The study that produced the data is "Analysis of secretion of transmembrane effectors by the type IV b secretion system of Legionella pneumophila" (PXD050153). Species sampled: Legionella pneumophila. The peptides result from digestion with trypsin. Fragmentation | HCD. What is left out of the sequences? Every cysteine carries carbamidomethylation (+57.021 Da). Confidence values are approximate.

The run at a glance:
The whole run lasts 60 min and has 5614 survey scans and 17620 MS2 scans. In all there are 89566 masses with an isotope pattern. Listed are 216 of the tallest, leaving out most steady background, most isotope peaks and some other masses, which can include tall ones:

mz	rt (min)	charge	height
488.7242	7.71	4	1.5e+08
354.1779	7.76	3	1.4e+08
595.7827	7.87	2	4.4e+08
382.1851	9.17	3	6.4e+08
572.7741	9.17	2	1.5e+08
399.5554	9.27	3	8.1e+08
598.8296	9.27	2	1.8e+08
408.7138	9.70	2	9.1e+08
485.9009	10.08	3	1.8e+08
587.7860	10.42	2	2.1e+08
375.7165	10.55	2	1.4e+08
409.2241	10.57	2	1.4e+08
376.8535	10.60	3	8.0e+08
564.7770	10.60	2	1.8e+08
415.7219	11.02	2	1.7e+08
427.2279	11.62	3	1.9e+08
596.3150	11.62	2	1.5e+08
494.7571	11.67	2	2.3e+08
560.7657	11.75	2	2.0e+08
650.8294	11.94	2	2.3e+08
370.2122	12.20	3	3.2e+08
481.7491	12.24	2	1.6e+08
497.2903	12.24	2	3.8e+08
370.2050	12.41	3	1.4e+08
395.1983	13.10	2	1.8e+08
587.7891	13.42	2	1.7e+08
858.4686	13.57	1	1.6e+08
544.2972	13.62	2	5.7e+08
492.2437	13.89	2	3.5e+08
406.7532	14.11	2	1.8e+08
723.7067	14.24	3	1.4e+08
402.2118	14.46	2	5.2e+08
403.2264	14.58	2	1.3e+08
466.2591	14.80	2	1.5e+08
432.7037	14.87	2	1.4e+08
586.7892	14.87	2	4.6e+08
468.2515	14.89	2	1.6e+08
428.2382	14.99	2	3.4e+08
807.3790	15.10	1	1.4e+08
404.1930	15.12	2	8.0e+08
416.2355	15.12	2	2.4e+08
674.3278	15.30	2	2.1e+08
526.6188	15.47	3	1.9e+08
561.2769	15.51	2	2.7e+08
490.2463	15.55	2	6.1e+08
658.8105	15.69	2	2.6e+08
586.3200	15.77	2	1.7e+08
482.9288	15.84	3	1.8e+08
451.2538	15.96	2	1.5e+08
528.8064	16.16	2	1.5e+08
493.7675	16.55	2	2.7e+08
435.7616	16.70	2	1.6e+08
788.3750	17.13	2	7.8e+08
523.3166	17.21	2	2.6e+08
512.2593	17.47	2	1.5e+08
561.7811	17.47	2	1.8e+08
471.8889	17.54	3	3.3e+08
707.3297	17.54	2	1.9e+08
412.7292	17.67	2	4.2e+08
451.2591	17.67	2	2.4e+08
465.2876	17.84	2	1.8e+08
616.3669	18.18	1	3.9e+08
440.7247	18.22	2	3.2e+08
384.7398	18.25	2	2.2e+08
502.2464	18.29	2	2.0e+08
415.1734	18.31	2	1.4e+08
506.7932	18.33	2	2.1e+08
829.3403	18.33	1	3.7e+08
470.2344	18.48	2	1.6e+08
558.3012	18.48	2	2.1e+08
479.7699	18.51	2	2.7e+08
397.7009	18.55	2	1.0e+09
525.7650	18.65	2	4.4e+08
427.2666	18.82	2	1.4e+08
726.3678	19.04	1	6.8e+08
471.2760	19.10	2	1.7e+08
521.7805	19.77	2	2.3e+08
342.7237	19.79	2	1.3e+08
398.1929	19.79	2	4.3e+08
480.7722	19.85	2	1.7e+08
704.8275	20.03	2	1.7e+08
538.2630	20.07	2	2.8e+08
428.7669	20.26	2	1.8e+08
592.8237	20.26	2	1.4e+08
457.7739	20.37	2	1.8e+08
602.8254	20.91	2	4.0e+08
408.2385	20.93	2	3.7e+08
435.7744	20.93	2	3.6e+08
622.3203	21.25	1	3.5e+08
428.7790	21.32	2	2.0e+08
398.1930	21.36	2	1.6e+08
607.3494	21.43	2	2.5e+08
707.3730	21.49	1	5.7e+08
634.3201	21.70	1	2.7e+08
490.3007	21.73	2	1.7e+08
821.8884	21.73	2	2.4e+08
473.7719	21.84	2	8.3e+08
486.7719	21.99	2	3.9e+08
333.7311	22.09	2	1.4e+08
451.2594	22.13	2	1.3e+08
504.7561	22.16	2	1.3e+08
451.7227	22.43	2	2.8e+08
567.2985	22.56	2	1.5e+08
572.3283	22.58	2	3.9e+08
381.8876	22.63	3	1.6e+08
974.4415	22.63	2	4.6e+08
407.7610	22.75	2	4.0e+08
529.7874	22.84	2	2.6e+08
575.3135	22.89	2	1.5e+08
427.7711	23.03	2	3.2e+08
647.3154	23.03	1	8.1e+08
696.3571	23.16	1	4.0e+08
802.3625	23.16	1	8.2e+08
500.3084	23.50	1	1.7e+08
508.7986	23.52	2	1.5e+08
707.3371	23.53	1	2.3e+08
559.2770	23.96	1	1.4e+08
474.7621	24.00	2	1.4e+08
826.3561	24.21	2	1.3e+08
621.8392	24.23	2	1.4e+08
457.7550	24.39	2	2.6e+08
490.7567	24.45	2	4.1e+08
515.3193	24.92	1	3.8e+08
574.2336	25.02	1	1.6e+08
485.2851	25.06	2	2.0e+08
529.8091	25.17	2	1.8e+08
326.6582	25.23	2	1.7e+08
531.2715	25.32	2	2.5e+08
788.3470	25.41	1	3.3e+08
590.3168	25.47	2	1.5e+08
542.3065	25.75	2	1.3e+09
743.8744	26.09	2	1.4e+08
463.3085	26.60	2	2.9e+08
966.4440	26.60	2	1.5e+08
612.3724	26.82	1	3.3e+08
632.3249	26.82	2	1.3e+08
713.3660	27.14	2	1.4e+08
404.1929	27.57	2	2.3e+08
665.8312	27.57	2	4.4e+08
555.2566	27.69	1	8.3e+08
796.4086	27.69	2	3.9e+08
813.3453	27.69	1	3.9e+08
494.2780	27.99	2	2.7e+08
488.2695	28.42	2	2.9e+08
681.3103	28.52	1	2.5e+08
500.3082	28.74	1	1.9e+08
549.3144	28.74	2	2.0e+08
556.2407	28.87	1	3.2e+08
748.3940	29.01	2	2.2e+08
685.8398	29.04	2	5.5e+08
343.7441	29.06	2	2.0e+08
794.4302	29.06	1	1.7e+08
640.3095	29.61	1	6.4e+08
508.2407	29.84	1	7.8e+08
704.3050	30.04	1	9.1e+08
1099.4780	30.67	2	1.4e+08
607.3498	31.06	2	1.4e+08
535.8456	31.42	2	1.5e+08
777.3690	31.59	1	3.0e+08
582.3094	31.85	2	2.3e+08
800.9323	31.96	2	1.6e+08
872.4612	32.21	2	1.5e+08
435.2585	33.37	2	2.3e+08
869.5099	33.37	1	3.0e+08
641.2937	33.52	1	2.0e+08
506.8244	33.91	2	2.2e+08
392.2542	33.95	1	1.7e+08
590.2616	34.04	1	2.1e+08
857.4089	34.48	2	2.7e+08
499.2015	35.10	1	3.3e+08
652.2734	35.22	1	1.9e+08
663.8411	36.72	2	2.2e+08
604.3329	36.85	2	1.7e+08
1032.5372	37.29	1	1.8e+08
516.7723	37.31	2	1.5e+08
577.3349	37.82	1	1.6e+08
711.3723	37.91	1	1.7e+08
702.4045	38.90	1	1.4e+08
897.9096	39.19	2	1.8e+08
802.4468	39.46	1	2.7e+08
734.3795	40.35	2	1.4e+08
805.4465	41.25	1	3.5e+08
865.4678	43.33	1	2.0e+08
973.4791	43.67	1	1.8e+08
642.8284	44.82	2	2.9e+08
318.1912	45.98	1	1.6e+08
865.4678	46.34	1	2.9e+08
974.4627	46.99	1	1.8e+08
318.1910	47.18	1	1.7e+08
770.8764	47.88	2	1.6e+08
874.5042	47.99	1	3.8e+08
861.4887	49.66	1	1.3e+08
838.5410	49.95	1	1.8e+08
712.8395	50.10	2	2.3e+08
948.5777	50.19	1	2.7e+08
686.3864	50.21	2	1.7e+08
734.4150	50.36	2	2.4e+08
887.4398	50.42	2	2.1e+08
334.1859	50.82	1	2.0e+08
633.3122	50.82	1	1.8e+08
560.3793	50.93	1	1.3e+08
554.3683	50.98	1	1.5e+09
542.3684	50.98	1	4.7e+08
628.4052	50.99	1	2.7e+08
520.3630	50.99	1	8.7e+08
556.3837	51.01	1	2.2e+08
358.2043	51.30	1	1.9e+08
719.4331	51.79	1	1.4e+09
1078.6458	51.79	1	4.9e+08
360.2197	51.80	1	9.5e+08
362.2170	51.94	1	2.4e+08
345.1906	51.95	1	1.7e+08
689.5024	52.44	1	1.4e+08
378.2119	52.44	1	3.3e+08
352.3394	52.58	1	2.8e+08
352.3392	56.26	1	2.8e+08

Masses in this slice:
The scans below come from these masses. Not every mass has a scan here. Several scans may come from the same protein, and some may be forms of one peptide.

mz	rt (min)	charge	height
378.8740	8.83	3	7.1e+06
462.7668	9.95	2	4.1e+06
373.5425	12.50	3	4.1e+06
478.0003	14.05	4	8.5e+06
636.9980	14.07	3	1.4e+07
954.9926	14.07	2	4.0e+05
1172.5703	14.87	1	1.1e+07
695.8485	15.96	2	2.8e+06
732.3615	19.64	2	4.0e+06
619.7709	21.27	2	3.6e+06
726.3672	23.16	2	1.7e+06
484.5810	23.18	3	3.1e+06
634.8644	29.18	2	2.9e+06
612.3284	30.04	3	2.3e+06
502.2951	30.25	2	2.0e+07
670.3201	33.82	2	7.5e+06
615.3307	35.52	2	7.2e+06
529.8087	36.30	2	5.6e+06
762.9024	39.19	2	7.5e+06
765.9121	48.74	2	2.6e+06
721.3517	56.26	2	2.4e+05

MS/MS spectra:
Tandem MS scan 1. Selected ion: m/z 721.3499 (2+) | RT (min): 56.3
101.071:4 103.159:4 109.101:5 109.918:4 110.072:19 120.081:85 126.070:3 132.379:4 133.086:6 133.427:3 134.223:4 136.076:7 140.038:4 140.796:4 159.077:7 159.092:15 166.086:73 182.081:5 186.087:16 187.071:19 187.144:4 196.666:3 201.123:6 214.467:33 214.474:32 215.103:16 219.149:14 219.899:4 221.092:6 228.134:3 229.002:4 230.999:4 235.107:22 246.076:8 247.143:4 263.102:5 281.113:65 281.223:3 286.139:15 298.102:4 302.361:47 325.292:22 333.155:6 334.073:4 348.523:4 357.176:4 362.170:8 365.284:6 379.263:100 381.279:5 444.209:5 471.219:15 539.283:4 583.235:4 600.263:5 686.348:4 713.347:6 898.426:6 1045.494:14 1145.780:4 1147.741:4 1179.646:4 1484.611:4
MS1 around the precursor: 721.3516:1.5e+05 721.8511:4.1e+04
What each peak is: no assignments
Call: no peptide assigned

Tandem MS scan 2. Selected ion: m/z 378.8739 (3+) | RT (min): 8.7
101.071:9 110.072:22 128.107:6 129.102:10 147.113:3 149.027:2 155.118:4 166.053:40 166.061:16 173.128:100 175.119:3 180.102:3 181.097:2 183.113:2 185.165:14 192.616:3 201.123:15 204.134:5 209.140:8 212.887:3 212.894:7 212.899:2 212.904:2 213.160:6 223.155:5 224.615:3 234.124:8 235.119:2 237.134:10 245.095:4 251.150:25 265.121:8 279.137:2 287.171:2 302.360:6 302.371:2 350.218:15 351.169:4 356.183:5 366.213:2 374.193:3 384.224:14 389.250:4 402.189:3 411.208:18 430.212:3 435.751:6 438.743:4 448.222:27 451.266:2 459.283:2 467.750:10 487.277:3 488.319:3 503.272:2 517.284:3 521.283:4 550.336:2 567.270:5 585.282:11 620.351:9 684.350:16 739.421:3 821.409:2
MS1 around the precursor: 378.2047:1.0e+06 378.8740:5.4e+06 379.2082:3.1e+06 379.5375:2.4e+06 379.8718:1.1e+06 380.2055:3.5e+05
What each peak is:
147.113 y1
204.134 y2
351.169 y3
448.222 y4
224.615 y4 2+
585.282 y5
684.350 y6
821.409 y7
411.208 y7 2+
467.750 y8 2+
517.284 y9 2+
201.123 b2
451.266 b4
550.336 b5
129.102 y1-H2O
287.171 y3-CH4SO
384.224 y4-CH4SO
430.212 y4-H2O
192.616 y4-CH4SO 2+
521.283 y5-CH4SO
620.351 y6-CH4SO
435.751 y8-CH4SO 2+
183.113 b2-H2O
173.128 a2
185.165 VI-CO internal
209.140 HV-CO internal
213.160 VI internal
223.155 IH-CO internal
235.119 HP internal
237.134 HV internal
245.095 PM[Oxidation] internal
251.150 IH internal
350.218 VIH internal
374.193 HVH internal
487.277 IHVH internal
110.072 immonium H
Call: TVIHVHPM[Oxidation]GK
P(correct): 0.99
Competing matches: none in contention
Protein: Uncharacterized protein (Q8RNN8)

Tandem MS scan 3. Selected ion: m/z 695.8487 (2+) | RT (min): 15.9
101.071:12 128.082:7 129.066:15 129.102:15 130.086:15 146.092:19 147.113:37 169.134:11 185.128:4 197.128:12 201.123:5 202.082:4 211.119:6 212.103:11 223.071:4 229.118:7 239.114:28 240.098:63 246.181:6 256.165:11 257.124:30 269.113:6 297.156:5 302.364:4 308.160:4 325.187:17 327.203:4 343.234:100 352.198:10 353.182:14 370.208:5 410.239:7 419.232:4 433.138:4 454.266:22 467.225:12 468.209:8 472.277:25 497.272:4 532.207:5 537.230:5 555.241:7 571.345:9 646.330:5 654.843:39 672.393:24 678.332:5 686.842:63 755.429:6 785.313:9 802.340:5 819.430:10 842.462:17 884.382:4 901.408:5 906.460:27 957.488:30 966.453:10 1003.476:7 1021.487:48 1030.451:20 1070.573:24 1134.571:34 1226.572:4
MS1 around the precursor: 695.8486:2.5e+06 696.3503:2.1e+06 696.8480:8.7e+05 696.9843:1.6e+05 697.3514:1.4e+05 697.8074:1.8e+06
What each peak is:
147.113 y1
246.181 y2
343.234 y3
472.277 y4
571.345 y5
672.393 y6
819.430 y7
906.460 y8
1021.487 y9
1134.571 y10
257.124 b2
370.208 b3
129.102 y1-H2O
130.086 y1-NH3
454.266 y4-H2O
755.429 y7-CH4SO
842.462 y8-CH4SO
957.488 y9-CH4SO
1003.476 y9-H2O
1070.573 y10-CH4SO
239.114 b2-H2O
240.098 b2-NH3
352.198 b3-H2O
353.182 b3-NH3
467.225 b4-H2O
468.209 b4-NH3
555.241 b5-NH3
802.340 b7-H2O
901.408 b8-H2O
1030.451 b9-H2O
1226.572 b11-H2O
101.071 a1
686.842 precursor-H2O 2+
169.134 PV-CO internal
197.128 PV internal
201.123 TV internal
229.118 LD internal
Call: QQLDSM[Oxidation]TVEPVK
P(correct): 0.50
Competing matches: QQIDSM[Oxidation]TVEPVK (0.50)
These differ only by I and L, which have the same mass.
Protein: DNA repair protein RadA (kaiC_3, A0A378K6U5)

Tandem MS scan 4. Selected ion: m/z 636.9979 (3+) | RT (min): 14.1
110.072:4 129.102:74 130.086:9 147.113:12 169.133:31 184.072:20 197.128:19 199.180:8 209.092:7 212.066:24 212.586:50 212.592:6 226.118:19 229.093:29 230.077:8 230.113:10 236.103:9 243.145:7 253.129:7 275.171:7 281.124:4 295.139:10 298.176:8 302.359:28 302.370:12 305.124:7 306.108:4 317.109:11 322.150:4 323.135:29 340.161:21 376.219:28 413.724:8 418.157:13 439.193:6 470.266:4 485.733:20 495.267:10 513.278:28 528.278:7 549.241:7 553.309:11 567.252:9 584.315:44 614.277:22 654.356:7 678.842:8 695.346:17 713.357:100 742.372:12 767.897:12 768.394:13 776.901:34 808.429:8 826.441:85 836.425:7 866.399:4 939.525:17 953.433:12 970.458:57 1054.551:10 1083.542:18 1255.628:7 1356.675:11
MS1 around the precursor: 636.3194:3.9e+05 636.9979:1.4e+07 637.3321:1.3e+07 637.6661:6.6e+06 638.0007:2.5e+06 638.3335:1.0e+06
What each peak is:
147.113 y1
275.171 y2
376.219 y3
513.278 y4
584.315 y5
713.357 y6
826.441 y7
413.724 y7 2+
939.525 y8
470.266 y8 2+
1054.551 y9
1255.628 y11
1356.675 y12
678.842 y12 2+
776.901 y14 2+
229.093 b2
553.309 b5
654.356 b6
970.458 b9
485.733 b9 2+
1083.542 b10
129.102 y1-H2O
130.086 y1-NH3
495.267 y4-H2O
695.346 y6-H2O
808.429 y7-H2O
767.897 y14-H2O 2+
768.394 y14-NH3 2+
212.066 b2-NH3
340.161 b3-NH3
953.433 b9-NH3
169.133 PV-CO internal
197.128 PV internal
230.077 ND internal
230.113 TQ internal
243.145 NK internal
298.176 PVT internal
317.109 SND internal
418.157 TSND internal
439.193 EAHT internal
614.277 PVTSND internal
110.072 immonium H
Call: NNKPVTSNDLIEAHTQK
P(correct): 0.99
Competing matches: none in contention
Protein: Uncharacterized protein (Q8RNN8)

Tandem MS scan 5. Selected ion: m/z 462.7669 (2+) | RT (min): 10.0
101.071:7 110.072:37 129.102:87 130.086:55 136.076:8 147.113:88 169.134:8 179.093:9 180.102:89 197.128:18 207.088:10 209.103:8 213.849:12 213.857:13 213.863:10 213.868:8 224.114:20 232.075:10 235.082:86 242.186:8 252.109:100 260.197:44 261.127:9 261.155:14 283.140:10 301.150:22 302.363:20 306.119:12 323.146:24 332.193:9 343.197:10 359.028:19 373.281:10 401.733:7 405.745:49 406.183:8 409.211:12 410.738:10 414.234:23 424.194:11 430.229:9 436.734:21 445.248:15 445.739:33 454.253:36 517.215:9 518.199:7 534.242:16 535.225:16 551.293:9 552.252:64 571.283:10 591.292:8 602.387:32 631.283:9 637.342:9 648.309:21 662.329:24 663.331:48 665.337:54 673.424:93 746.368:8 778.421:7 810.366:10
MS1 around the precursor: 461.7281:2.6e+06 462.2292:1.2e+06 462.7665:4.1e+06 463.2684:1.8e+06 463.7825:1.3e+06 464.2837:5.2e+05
What each peak is:
147.113 y1
260.197 y2
373.281 y3
602.387 y5
673.424 y6
405.745 y7 2+
252.109 b2
323.146 b3
424.194 b4
552.252 b5
665.337 b6
778.421 b7
129.102 y1-H2O
130.086 y1-NH3
242.186 y2-H2O
235.082 b2-NH3
306.119 b3-NH3
406.183 b4-H2O
534.242 b5-H2O
535.225 b5-NH3
648.309 b6-NH3
224.114 a2
637.342 a6
454.253 precursor-NH3 2+
209.103 HA internal
283.140 ATQ-H2O internal
301.150 ATQ internal
343.197 TQI internal
414.234 ATQI internal
101.071 immonium Q
110.072 immonium H
Call: NHATQILK
P(correct): 0.99
Competing matches: none in contention
Protein: Uncharacterized protein (Q8RNN8)

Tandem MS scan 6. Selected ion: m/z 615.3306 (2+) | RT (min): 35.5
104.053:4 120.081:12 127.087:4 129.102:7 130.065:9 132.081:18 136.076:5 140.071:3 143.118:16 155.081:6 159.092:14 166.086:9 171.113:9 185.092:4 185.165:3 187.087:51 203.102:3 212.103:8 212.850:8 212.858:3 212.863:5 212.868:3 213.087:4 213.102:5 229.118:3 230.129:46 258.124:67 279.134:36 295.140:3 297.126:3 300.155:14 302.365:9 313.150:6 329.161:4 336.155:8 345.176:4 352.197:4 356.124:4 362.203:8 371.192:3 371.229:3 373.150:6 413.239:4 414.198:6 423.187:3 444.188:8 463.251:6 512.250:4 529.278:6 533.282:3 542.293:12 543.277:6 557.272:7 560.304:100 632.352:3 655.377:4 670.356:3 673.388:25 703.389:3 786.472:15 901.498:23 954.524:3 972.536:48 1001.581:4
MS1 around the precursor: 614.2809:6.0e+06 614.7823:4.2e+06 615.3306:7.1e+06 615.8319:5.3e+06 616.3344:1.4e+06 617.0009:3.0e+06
What each peak is:
362.203 y3
463.251 y4
560.304 y5
673.388 y6
786.472 y7
901.498 y8
972.536 y9
258.124 b2
329.161 b3
444.188 b4
557.272 b5
670.356 b6
129.102 y1-H2O
345.176 y3-NH3
542.293 y5-H2O
543.277 y5-NH3
655.377 y6-H2O
954.524 y9-H2O
230.129 a2
529.278 a5
229.118 DL internal
295.140 PTN-H2O internal
300.155 ADL internal
313.150 PTN internal
373.150 WAD internal
413.239 ADLL internal
414.198 PTNT internal
159.092 immonium W
Call: AWADLLPTNTK
P(correct): 0.95
Competing matches: none in contention
Protein: Uncharacterized protein (Q8RNN8)

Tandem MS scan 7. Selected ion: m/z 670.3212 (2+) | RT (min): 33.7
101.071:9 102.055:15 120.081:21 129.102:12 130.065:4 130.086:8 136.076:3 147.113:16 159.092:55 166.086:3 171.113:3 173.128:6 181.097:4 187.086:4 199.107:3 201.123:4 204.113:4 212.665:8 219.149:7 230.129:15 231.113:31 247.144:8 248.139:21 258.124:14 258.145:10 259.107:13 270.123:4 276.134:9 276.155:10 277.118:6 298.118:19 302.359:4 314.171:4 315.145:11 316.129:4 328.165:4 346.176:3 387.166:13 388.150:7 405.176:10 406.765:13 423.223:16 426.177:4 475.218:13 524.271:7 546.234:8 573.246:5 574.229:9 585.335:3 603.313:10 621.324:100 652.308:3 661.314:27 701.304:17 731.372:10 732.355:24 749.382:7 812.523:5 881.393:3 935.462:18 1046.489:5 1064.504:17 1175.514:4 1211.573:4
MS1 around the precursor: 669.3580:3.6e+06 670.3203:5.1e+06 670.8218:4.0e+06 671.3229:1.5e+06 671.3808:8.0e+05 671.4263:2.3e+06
What each peak is:
147.113 y1
276.155 y2
423.223 y3
524.271 y4
621.324 y5
749.382 y6
935.462 y7
1211.573 y9
276.134 b2
405.176 b3
129.102 y1-H2O
130.086 y1-NH3
258.145 y2-H2O
603.313 y5-H2O
731.372 y6-H2O
732.355 y6-NH3
258.124 b2-H2O
259.107 b2-NH3
387.166 b3-H2O
388.150 b3-NH3
573.246 b4-H2O
574.229 b4-NH3
701.304 b5-H2O
1175.514 b9-H2O
101.071 a1
248.139 a2
661.314 precursor-H2O 2+
171.113 PT-CO internal
181.097 PT-H2O internal
199.107 PT internal
277.118 FE internal
298.118 EW-H2O internal
315.145 WQ internal
316.129 EW internal
328.165 PTF-H2O internal
346.176 PTF internal
475.218 PTFE internal
102.055 immonium E
120.081 immonium F
159.092 immonium W
Call: QFEWQPTFEK
P(correct): 0.99
Competing matches: none in contention
Protein: Uncharacterized protein (Q8RNN8)

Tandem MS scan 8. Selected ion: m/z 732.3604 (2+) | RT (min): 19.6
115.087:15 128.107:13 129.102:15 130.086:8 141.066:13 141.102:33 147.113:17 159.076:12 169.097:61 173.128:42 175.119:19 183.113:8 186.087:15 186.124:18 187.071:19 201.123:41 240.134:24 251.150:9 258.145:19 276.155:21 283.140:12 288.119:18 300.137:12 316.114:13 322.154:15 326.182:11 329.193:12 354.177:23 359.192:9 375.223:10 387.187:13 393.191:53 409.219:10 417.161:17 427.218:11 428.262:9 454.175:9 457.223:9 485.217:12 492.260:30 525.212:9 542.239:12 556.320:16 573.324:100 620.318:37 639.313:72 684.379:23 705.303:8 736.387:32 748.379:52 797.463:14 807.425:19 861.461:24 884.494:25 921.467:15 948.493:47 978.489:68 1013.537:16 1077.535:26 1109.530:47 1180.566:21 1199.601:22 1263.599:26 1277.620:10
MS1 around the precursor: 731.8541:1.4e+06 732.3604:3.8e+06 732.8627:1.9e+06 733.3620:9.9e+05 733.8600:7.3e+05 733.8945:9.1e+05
What each peak is:
175.119 y1
322.154 y2
393.191 y3
492.260 y4
620.318 y5
748.379 y6
861.461 y7
948.493 y8
1077.535 y9
1263.599 y11
201.123 b2
258.145 b3
387.187 b4
329.193 y3-CH4SO
428.262 y4-CH4SO
556.320 y5-CH4SO
684.379 y6-CH4SO
797.463 y7-CH4SO
884.494 y8-CH4SO
1013.537 y9-CH4SO
1199.601 y11-CH4SO
183.113 b2-H2O
240.134 b3-H2O
173.128 a2
359.192 a4
288.119 TGE internal
316.114 GEE internal
417.161 TGEE internal
Call: VTGEESLQQVAM[Oxidation]R
P(correct): 0.99
Competing matches: none in contention
Protein: DNA repair protein RadA (kaiC_3, A0A378K6U5)

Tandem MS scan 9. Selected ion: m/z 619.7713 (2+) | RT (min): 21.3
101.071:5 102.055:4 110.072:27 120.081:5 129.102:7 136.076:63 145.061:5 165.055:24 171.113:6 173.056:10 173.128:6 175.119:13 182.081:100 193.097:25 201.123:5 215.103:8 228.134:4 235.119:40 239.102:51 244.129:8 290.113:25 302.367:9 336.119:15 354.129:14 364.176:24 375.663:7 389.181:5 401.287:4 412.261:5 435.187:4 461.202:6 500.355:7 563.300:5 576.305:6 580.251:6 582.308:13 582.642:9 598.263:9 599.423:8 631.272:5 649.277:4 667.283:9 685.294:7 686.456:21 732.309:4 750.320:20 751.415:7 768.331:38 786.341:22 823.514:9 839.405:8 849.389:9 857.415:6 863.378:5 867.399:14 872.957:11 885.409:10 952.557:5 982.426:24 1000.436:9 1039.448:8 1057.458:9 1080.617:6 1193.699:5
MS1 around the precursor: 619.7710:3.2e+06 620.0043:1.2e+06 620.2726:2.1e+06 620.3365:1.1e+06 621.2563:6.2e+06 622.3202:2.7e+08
What each peak is:
182.081 y1
239.102 y2
354.129 y3
235.119 b2
598.263 b5
685.294 b6
786.341 b7
885.409 b8
1000.436 b9
1057.458 b10
336.119 y3-H2O
435.187 y4-H2O
364.176 b3-H2O
580.251 b5-H2O
667.283 b6-H2O
768.331 b7-H2O
867.399 b8-H2O
982.426 b9-H2O
1039.448 b10-H2O
857.415 a8
145.061 DG-CO internal
173.056 DG internal
173.128 TV-CO internal
201.123 TV internal
215.103 VD internal
461.202 PFSE internal
102.055 immonium E
110.072 immonium H
120.081 immonium F
136.076 immonium Y
Call: HPFSESTVDGY
P(correct): 0.99
Competing matches: none in contention
Protein: Uncharacterized protein (Q8RNN8)

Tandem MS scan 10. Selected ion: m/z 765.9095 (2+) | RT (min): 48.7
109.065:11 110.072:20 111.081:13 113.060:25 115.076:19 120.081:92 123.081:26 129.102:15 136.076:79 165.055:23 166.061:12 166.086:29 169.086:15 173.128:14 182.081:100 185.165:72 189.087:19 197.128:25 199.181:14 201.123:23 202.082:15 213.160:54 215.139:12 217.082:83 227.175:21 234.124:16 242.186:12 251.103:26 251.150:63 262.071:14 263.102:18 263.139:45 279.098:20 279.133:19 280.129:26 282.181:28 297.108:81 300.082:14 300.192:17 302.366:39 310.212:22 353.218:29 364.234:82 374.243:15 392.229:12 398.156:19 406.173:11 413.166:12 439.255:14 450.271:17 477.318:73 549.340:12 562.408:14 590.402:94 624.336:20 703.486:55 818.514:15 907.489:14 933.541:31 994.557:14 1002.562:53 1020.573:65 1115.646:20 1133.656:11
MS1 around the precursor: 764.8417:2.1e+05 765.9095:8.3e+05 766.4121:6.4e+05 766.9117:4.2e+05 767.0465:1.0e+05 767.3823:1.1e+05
What each peak is:
182.081 y1
297.108 y2
398.156 y3
251.150 b2
364.234 b3
477.318 b4
590.402 b5
703.486 b6
818.514 b7
933.541 b8
1020.573 b9
1133.656 b10
279.098 y2-H2O
1002.562 b9-H2O
1115.646 b10-H2O
562.408 a5
173.128 SL-CO internal
189.087 TD-CO internal
197.128 LT-H2O internal
199.181 LL-CO internal
201.123 SL internal
215.139 LT internal
217.082 TD internal
227.175 LL internal
110.072 immonium H
136.076 immonium Y
Call: IHLLIIDDSLTDY
P(correct): 0.99
Competing matches: none in contention
Protein: Uncharacterized protein (Q8RNN8)

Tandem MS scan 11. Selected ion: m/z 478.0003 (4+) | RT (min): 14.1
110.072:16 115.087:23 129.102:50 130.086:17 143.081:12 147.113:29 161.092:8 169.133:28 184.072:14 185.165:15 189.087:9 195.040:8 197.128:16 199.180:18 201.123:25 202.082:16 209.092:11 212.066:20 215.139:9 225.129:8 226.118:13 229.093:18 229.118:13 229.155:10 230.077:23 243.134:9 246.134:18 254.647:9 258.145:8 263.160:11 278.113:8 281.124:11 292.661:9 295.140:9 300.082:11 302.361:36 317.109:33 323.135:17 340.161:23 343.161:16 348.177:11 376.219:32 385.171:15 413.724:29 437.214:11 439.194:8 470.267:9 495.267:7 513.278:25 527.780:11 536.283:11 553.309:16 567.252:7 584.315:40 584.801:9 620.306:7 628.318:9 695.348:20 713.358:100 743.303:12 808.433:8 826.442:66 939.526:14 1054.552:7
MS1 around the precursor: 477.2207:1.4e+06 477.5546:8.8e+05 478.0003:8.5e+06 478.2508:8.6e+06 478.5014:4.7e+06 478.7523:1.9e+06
The same neutral mass as scan 4, in a different charge state and at about the same time. Shared peaks include scan 4's y4, y5, y6, y7, y7 2+, y8, y8 2+ and y9.
What each peak is:
147.113 y1
376.219 y3
513.278 y4
584.315 y5
292.661 y5 2+
713.358 y6
826.442 y7
413.724 y7 2+
939.526 y8
470.267 y8 2+
1054.552 y9
527.780 y9 2+
584.801 y10 2+
628.318 y11 2+
229.093 b2
553.309 b5
129.102 y1-H2O
130.086 y1-NH3
258.145 y2-NH3
495.267 y4-H2O
695.348 y6-H2O
348.177 y6-H2O 2+
808.433 y7-H2O
212.066 b2-NH3
340.161 b3-NH3
437.214 b4-NH3
536.283 b5-NH3
161.092 TS-CO internal
169.133 PV-CO internal
184.072 SN-H2O internal
189.087 TS internal
197.128 PV internal
201.123 VT internal
202.082 SN internal
215.139 IE-CO internal
229.118 DL internal
230.077 ND internal
243.134 IE internal
317.109 SND internal
343.161 NDL internal
439.194 EAHT internal
110.072 immonium H
Call: NNKPVTSNDLIEAHTQK
P(correct): 0.99
Competing matches: none in contention
Protein: Uncharacterized protein (Q8RNN8)

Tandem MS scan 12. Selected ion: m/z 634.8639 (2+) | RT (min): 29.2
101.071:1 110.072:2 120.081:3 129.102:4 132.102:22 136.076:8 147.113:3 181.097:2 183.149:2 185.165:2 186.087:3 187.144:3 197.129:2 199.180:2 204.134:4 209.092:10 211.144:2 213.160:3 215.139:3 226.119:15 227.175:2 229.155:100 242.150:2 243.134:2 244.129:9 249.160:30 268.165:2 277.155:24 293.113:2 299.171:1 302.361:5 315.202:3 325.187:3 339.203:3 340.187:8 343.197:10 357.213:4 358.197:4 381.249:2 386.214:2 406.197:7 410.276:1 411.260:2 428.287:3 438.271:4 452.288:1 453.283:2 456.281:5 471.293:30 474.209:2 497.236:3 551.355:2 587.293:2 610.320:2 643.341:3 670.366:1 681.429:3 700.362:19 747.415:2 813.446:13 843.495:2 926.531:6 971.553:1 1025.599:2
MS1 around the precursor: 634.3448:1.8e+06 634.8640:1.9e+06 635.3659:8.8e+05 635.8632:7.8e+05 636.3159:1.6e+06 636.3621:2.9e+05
What each peak is:
147.113 y1
204.134 y2
471.293 y5
643.341 y7
700.362 y8
813.446 y9
926.531 y10
1025.599 y11
244.129 b3
343.197 b4
456.281 b5
129.102 y1-H2O
357.213 y4-NH3
226.119 b3-H2O
325.187 b4-H2O
438.271 b5-H2O
551.355 b6-H2O
315.202 a4
428.287 a5
268.165 PGI internal
Call: GSVVLIGGDPGIGK
P(correct): 0.99
Competing matches: none in contention
Protein: DNA repair protein RadA (kaiC_3, A0A378K6U5)

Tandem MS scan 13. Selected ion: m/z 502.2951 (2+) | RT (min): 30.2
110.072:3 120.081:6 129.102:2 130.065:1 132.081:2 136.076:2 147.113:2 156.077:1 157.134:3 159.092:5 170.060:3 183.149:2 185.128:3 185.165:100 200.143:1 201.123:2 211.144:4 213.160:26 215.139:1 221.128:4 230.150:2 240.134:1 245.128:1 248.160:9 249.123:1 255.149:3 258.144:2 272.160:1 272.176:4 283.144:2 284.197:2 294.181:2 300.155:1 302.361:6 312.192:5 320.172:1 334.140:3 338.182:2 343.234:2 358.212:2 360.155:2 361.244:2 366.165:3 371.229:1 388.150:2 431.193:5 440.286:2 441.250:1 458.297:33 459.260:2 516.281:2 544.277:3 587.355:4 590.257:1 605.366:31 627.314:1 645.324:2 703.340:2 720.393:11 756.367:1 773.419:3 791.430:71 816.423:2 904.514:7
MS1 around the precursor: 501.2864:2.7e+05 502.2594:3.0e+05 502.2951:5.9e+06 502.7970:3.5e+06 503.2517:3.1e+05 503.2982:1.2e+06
What each peak is:
147.113 y1
248.160 y2
361.244 y3
458.297 y4
605.366 y5
720.393 y6
791.430 y7
904.514 y8
213.160 b2
284.197 b3
129.102 y1-H2O
230.150 y2-H2O
343.234 y3-H2O
440.286 y4-H2O
587.355 y5-H2O
294.181 y5-H2O 2+
773.419 y7-H2O
185.165 a2
157.134 IA-CO internal
183.149 PL-CO internal
185.128 IA internal
211.144 PL internal
215.139 LT internal
245.128 FP internal
300.155 IAD internal
312.192 PLT internal
334.140 ADF internal
358.212 FPL internal
360.155 DFP internal
431.193 ADFP internal
459.260 FPLT internal
120.081 immonium F
Call: VIADFPLTK
P(correct): 0.99
Competing matches: none in contention
Protein: Uncharacterized protein (Q8RNN8)

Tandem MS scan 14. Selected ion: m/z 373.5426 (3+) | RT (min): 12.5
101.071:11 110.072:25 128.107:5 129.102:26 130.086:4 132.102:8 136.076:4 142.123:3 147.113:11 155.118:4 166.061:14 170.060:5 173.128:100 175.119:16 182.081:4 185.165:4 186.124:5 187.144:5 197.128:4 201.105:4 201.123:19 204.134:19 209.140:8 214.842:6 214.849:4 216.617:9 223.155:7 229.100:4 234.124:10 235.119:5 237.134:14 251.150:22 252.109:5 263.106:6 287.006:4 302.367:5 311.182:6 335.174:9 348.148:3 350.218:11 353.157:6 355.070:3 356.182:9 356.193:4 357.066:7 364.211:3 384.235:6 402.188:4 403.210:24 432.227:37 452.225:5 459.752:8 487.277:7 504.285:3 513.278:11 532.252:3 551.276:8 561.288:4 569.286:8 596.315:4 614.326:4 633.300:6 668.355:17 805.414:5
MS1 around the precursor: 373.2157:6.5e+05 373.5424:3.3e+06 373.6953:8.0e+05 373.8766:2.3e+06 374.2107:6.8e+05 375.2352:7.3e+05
Relative to scan 2, the neutral mass is about 15.99 Da lighter. Recurring here: that scan's b2, y1 and y2. Moved by the same mass, divided by the ion's charge: scan 2's y3 to 335.174, y4 to 432.227, y4 2+ to 216.617, y5 to 569.286, y6 to 668.355.
What each peak is:
147.113 y1
204.134 y2
335.174 y3
432.227 y4
216.617 y4 2+
569.286 y5
668.355 y6
805.414 y7
403.210 y7 2+
459.752 y8 2+
201.123 b2
129.102 y1-H2O
130.086 y1-NH3
186.124 y2-H2O
173.128 a2
201.105 PM-CO internal
209.140 HV-CO internal
223.155 IH-CO internal
229.100 PM internal
235.119 HP internal
237.134 HV internal
251.150 IH internal
350.218 VIH internal
487.277 IHVH internal
110.072 immonium H
Call: TVIHVHPMGK
P(correct): 0.99
Competing matches: none in contention
Protein: Uncharacterized protein (Q8RNN8)

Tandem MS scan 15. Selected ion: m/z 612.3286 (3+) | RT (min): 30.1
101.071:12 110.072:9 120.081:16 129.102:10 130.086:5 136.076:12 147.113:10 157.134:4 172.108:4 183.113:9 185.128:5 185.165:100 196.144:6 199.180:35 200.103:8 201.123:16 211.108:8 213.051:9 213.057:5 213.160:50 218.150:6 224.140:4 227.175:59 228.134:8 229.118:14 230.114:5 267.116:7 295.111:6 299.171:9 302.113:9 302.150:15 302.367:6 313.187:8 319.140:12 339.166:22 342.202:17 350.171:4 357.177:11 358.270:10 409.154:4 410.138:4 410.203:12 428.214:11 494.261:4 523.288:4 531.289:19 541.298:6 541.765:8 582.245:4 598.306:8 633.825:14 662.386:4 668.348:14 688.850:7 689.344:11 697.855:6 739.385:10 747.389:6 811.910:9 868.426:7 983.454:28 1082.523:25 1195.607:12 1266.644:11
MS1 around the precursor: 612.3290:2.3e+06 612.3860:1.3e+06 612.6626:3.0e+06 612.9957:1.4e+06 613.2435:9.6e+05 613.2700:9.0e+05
What each peak is:
147.113 y1
218.150 y2
531.289 y5
668.348 y6
739.385 y7
868.426 y8
983.454 y9
1082.523 y10
541.765 y10 2+
1195.607 y11
598.306 y11 2+
1266.644 y12
633.825 y12 2+
697.855 y13 2+
747.389 y14 2+
811.910 y15 2+
213.160 b2
342.202 b3
129.102 y1-H2O
130.086 y1-NH3
201.123 y2-NH3
688.850 y13-H2O 2+
689.344 y13-NH3 2+
185.165 a2
157.134 AL-CO internal
172.108 QA-CO internal
185.128 AL internal
200.103 QA internal
211.108 VE-H2O internal
228.134 VQ internal
229.118 VE internal
299.171 VQA internal
313.187 QAL internal
339.166 EVQ-H2O internal
357.177 EVQ internal
428.214 EVQA internal
101.071 immonium Q
110.072 immonium H
Call: LVEVQALVDEAHGQQAK
P(correct): 0.99
Competing matches: none in contention
Protein: DNA repair protein RadA (kaiC_3, A0A378K6U5)

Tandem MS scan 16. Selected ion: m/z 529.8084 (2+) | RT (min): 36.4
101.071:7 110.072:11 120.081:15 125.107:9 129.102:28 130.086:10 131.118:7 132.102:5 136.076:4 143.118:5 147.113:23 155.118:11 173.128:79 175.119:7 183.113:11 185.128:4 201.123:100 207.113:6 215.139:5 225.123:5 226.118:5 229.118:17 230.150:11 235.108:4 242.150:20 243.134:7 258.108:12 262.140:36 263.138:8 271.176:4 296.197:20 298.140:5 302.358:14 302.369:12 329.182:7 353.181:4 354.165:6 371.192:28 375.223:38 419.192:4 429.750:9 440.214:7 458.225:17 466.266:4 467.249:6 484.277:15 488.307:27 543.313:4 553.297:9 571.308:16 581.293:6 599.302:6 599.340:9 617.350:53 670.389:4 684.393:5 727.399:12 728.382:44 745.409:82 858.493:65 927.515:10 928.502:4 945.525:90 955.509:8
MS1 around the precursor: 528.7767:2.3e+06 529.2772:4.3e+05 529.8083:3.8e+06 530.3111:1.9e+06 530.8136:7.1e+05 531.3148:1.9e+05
What each peak is:
147.113 y1
262.140 y2
375.223 y3
488.307 y4
617.350 y5
745.409 y6
858.493 y7
429.750 y7 2+
945.525 y8
201.123 b2
571.308 b5
684.393 b6
129.102 y1-H2O
130.086 y1-NH3
599.340 y5-H2O
727.399 y6-H2O
728.382 y6-NH3
927.515 y8-H2O
928.502 y8-NH3
183.113 b2-H2O
296.197 b3-H2O
553.297 b5-H2O
173.128 a2
543.313 a5
215.139 EI-CO internal
225.123 EI-H2O internal
229.118 ID internal
242.150 IQ internal
243.134 EI internal
258.108 QE internal
329.182 SIQ internal
353.181 IQE-H2O internal
371.192 IQE internal
458.225 SIQE internal
484.277 IQEI internal
101.071 immonium Q
Call: LSIQEIIDK
P(correct): 0.99
Competing matches: none in contention
Protein: Uncharacterized protein (Q8RNN8)

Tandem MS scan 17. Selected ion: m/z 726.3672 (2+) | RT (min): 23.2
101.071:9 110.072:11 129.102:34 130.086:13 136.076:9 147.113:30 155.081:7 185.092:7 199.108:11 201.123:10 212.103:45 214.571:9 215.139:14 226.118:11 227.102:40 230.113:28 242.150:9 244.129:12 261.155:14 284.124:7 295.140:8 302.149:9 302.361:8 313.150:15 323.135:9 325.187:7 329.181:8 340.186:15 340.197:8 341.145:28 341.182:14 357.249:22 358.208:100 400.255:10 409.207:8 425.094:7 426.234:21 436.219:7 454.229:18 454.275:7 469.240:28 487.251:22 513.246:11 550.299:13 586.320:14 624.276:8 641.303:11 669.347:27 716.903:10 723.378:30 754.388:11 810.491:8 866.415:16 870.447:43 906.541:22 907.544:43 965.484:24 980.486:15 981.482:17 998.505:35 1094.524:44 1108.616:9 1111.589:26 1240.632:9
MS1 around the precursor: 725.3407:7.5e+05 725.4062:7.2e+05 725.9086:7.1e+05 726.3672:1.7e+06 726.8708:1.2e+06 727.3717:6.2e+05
What each peak is:
147.113 y1
261.155 y2
358.208 y3
487.251 y4
586.320 y5
723.378 y6
870.447 y7
998.505 y8
1111.589 y9
1240.632 y10
669.347 y11 2+
212.103 b3
341.145 b4
454.229 b5
866.415 b8
965.484 b9
1094.524 b10
129.102 y1-H2O
130.086 y1-NH3
244.129 y2-NH3
340.197 y3-H2O
341.182 y3-NH3
469.240 y4-H2O
980.486 y8-H2O
981.482 y8-NH3
323.135 b4-H2O
436.219 b5-H2O
313.150 a4
426.234 a5
155.081 GP internal
199.108 PE-CO internal
227.102 PE internal
242.150 LQ internal
284.124 GPE internal
340.186 PEL internal
513.246 FHVE internal
101.071 immonium Q
110.072 immonium H
Call: GGPELQFHVEPNK
P(correct): 0.99
Competing matches: none in contention
Protein: Uncharacterized protein (Q8RNN8)

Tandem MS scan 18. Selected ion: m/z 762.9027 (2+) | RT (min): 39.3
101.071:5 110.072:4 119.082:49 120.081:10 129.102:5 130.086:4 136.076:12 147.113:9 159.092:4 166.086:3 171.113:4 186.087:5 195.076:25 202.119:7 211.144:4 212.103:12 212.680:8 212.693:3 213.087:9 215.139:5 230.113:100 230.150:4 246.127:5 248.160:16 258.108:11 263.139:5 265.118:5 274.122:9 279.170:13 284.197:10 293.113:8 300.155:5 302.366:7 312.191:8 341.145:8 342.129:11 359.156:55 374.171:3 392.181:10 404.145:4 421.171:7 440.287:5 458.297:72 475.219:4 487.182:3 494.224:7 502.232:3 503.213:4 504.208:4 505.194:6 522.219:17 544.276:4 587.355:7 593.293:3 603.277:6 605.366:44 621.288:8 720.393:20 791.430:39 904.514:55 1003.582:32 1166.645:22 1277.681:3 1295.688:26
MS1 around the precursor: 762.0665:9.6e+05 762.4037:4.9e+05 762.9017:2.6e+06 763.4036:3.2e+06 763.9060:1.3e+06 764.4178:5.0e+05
Compared with scan 13, the neutral mass is about 521.22 Da heavier. Recurring here: that scan's y1, y2, y4, y5, y6, y7 and y8.
What each peak is:
147.113 y1
248.160 y2
458.297 y4
605.366 y5
720.393 y6
791.430 y7
904.514 y8
1003.582 y9
1166.645 y10
1295.688 y11
230.113 b2
359.156 b3
522.219 b4
621.288 b5
129.102 y1-H2O
130.086 y1-NH3
230.150 y2-H2O
440.287 y4-H2O
587.355 y5-H2O
1277.681 y11-H2O
212.103 b2-H2O
213.087 b2-NH3
341.145 b3-H2O
342.129 b3-NH3
504.208 b4-H2O
505.194 b4-NH3
603.277 b5-H2O
202.119 a2
494.224 a4
593.293 a5
211.144 PL internal
215.139 LT internal
258.108 QE internal
263.139 YV internal
265.118 EY-CO internal
284.197 VIA internal
293.113 EY internal
300.155 IAD internal
312.191 PLT internal
374.171 EYV-H2O internal
392.181 EYV internal
421.171 QEY internal
101.071 immonium Q
120.081 immonium F
136.076 immonium Y
Call: TQEYVIADFPLTK
P(correct): 0.99
Competing matches: none in contention
Protein: Uncharacterized protein (Q8RNN8)

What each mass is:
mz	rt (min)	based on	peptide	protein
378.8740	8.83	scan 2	TVIHVHPM[Oxidation]GK	Uncharacterized protein (Q8RNN8)
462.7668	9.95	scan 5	NHATQILK	Uncharacterized protein (Q8RNN8)
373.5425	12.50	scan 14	TVIHVHPMGK	Uncharacterized protein (Q8RNN8)
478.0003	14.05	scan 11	NNKPVTSNDLIEAHTQK	Uncharacterized protein (Q8RNN8)
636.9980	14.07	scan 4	NNKPVTSNDLIEAHTQK	Uncharacterized protein (Q8RNN8)
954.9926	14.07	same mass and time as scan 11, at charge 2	NNKPVTSNDLIEAHTQK	Uncharacterized protein (Q8RNN8)
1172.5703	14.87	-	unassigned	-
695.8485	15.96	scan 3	QQLDSM[Oxidation]TVEPVK (I or L uncertain)	DNA repair protein RadA (A0A378K6U5)
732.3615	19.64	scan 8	VTGEESLQQVAM[Oxidation]R	DNA repair protein RadA (A0A378K6U5)
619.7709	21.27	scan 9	HPFSESTVDGY	Uncharacterized protein (Q8RNN8)
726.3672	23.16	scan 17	GGPELQFHVEPNK	Uncharacterized protein (Q8RNN8)
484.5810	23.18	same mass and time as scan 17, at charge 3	GGPELQFHVEPNK	Uncharacterized protein (Q8RNN8)
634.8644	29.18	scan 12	GSVVLIGGDPGIGK	DNA repair protein RadA (A0A378K6U5)
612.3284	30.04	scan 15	LVEVQALVDEAHGQQAK	DNA repair protein RadA (A0A378K6U5)
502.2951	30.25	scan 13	VIADFPLTK	Uncharacterized protein (Q8RNN8)
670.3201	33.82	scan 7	QFEWQPTFEK	Uncharacterized protein (Q8RNN8)
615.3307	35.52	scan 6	AWADLLPTNTK	Uncharacterized protein (Q8RNN8)
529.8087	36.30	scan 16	LSIQEIIDK	Uncharacterized protein (Q8RNN8)
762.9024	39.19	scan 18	TQEYVIADFPLTK	Uncharacterized protein (Q8RNN8)
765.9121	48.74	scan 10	IHLLIIDDSLTDY	Uncharacterized protein (Q8RNN8)
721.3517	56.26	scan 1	unassigned	-

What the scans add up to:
- Scans 2, 4, 5, 6, 7, 9, 10, 11, 13, 14, 16, 17 and 18: 11 peptides of Uncharacterized protein (Q8RNN8). These scans cover residues 42-49, 58-66, 81-110, 125-134, 139-162, 174-184, 237-246 and 255-267 of its 294 residues.
- Scans 3, 8, 12 and 15: 4 peptides of DNA repair protein RadA (kaiC_3, A0A378K6U5). These scans cover residues 88-101, 121-133, 304-320 and 430-441 of its 450 residues.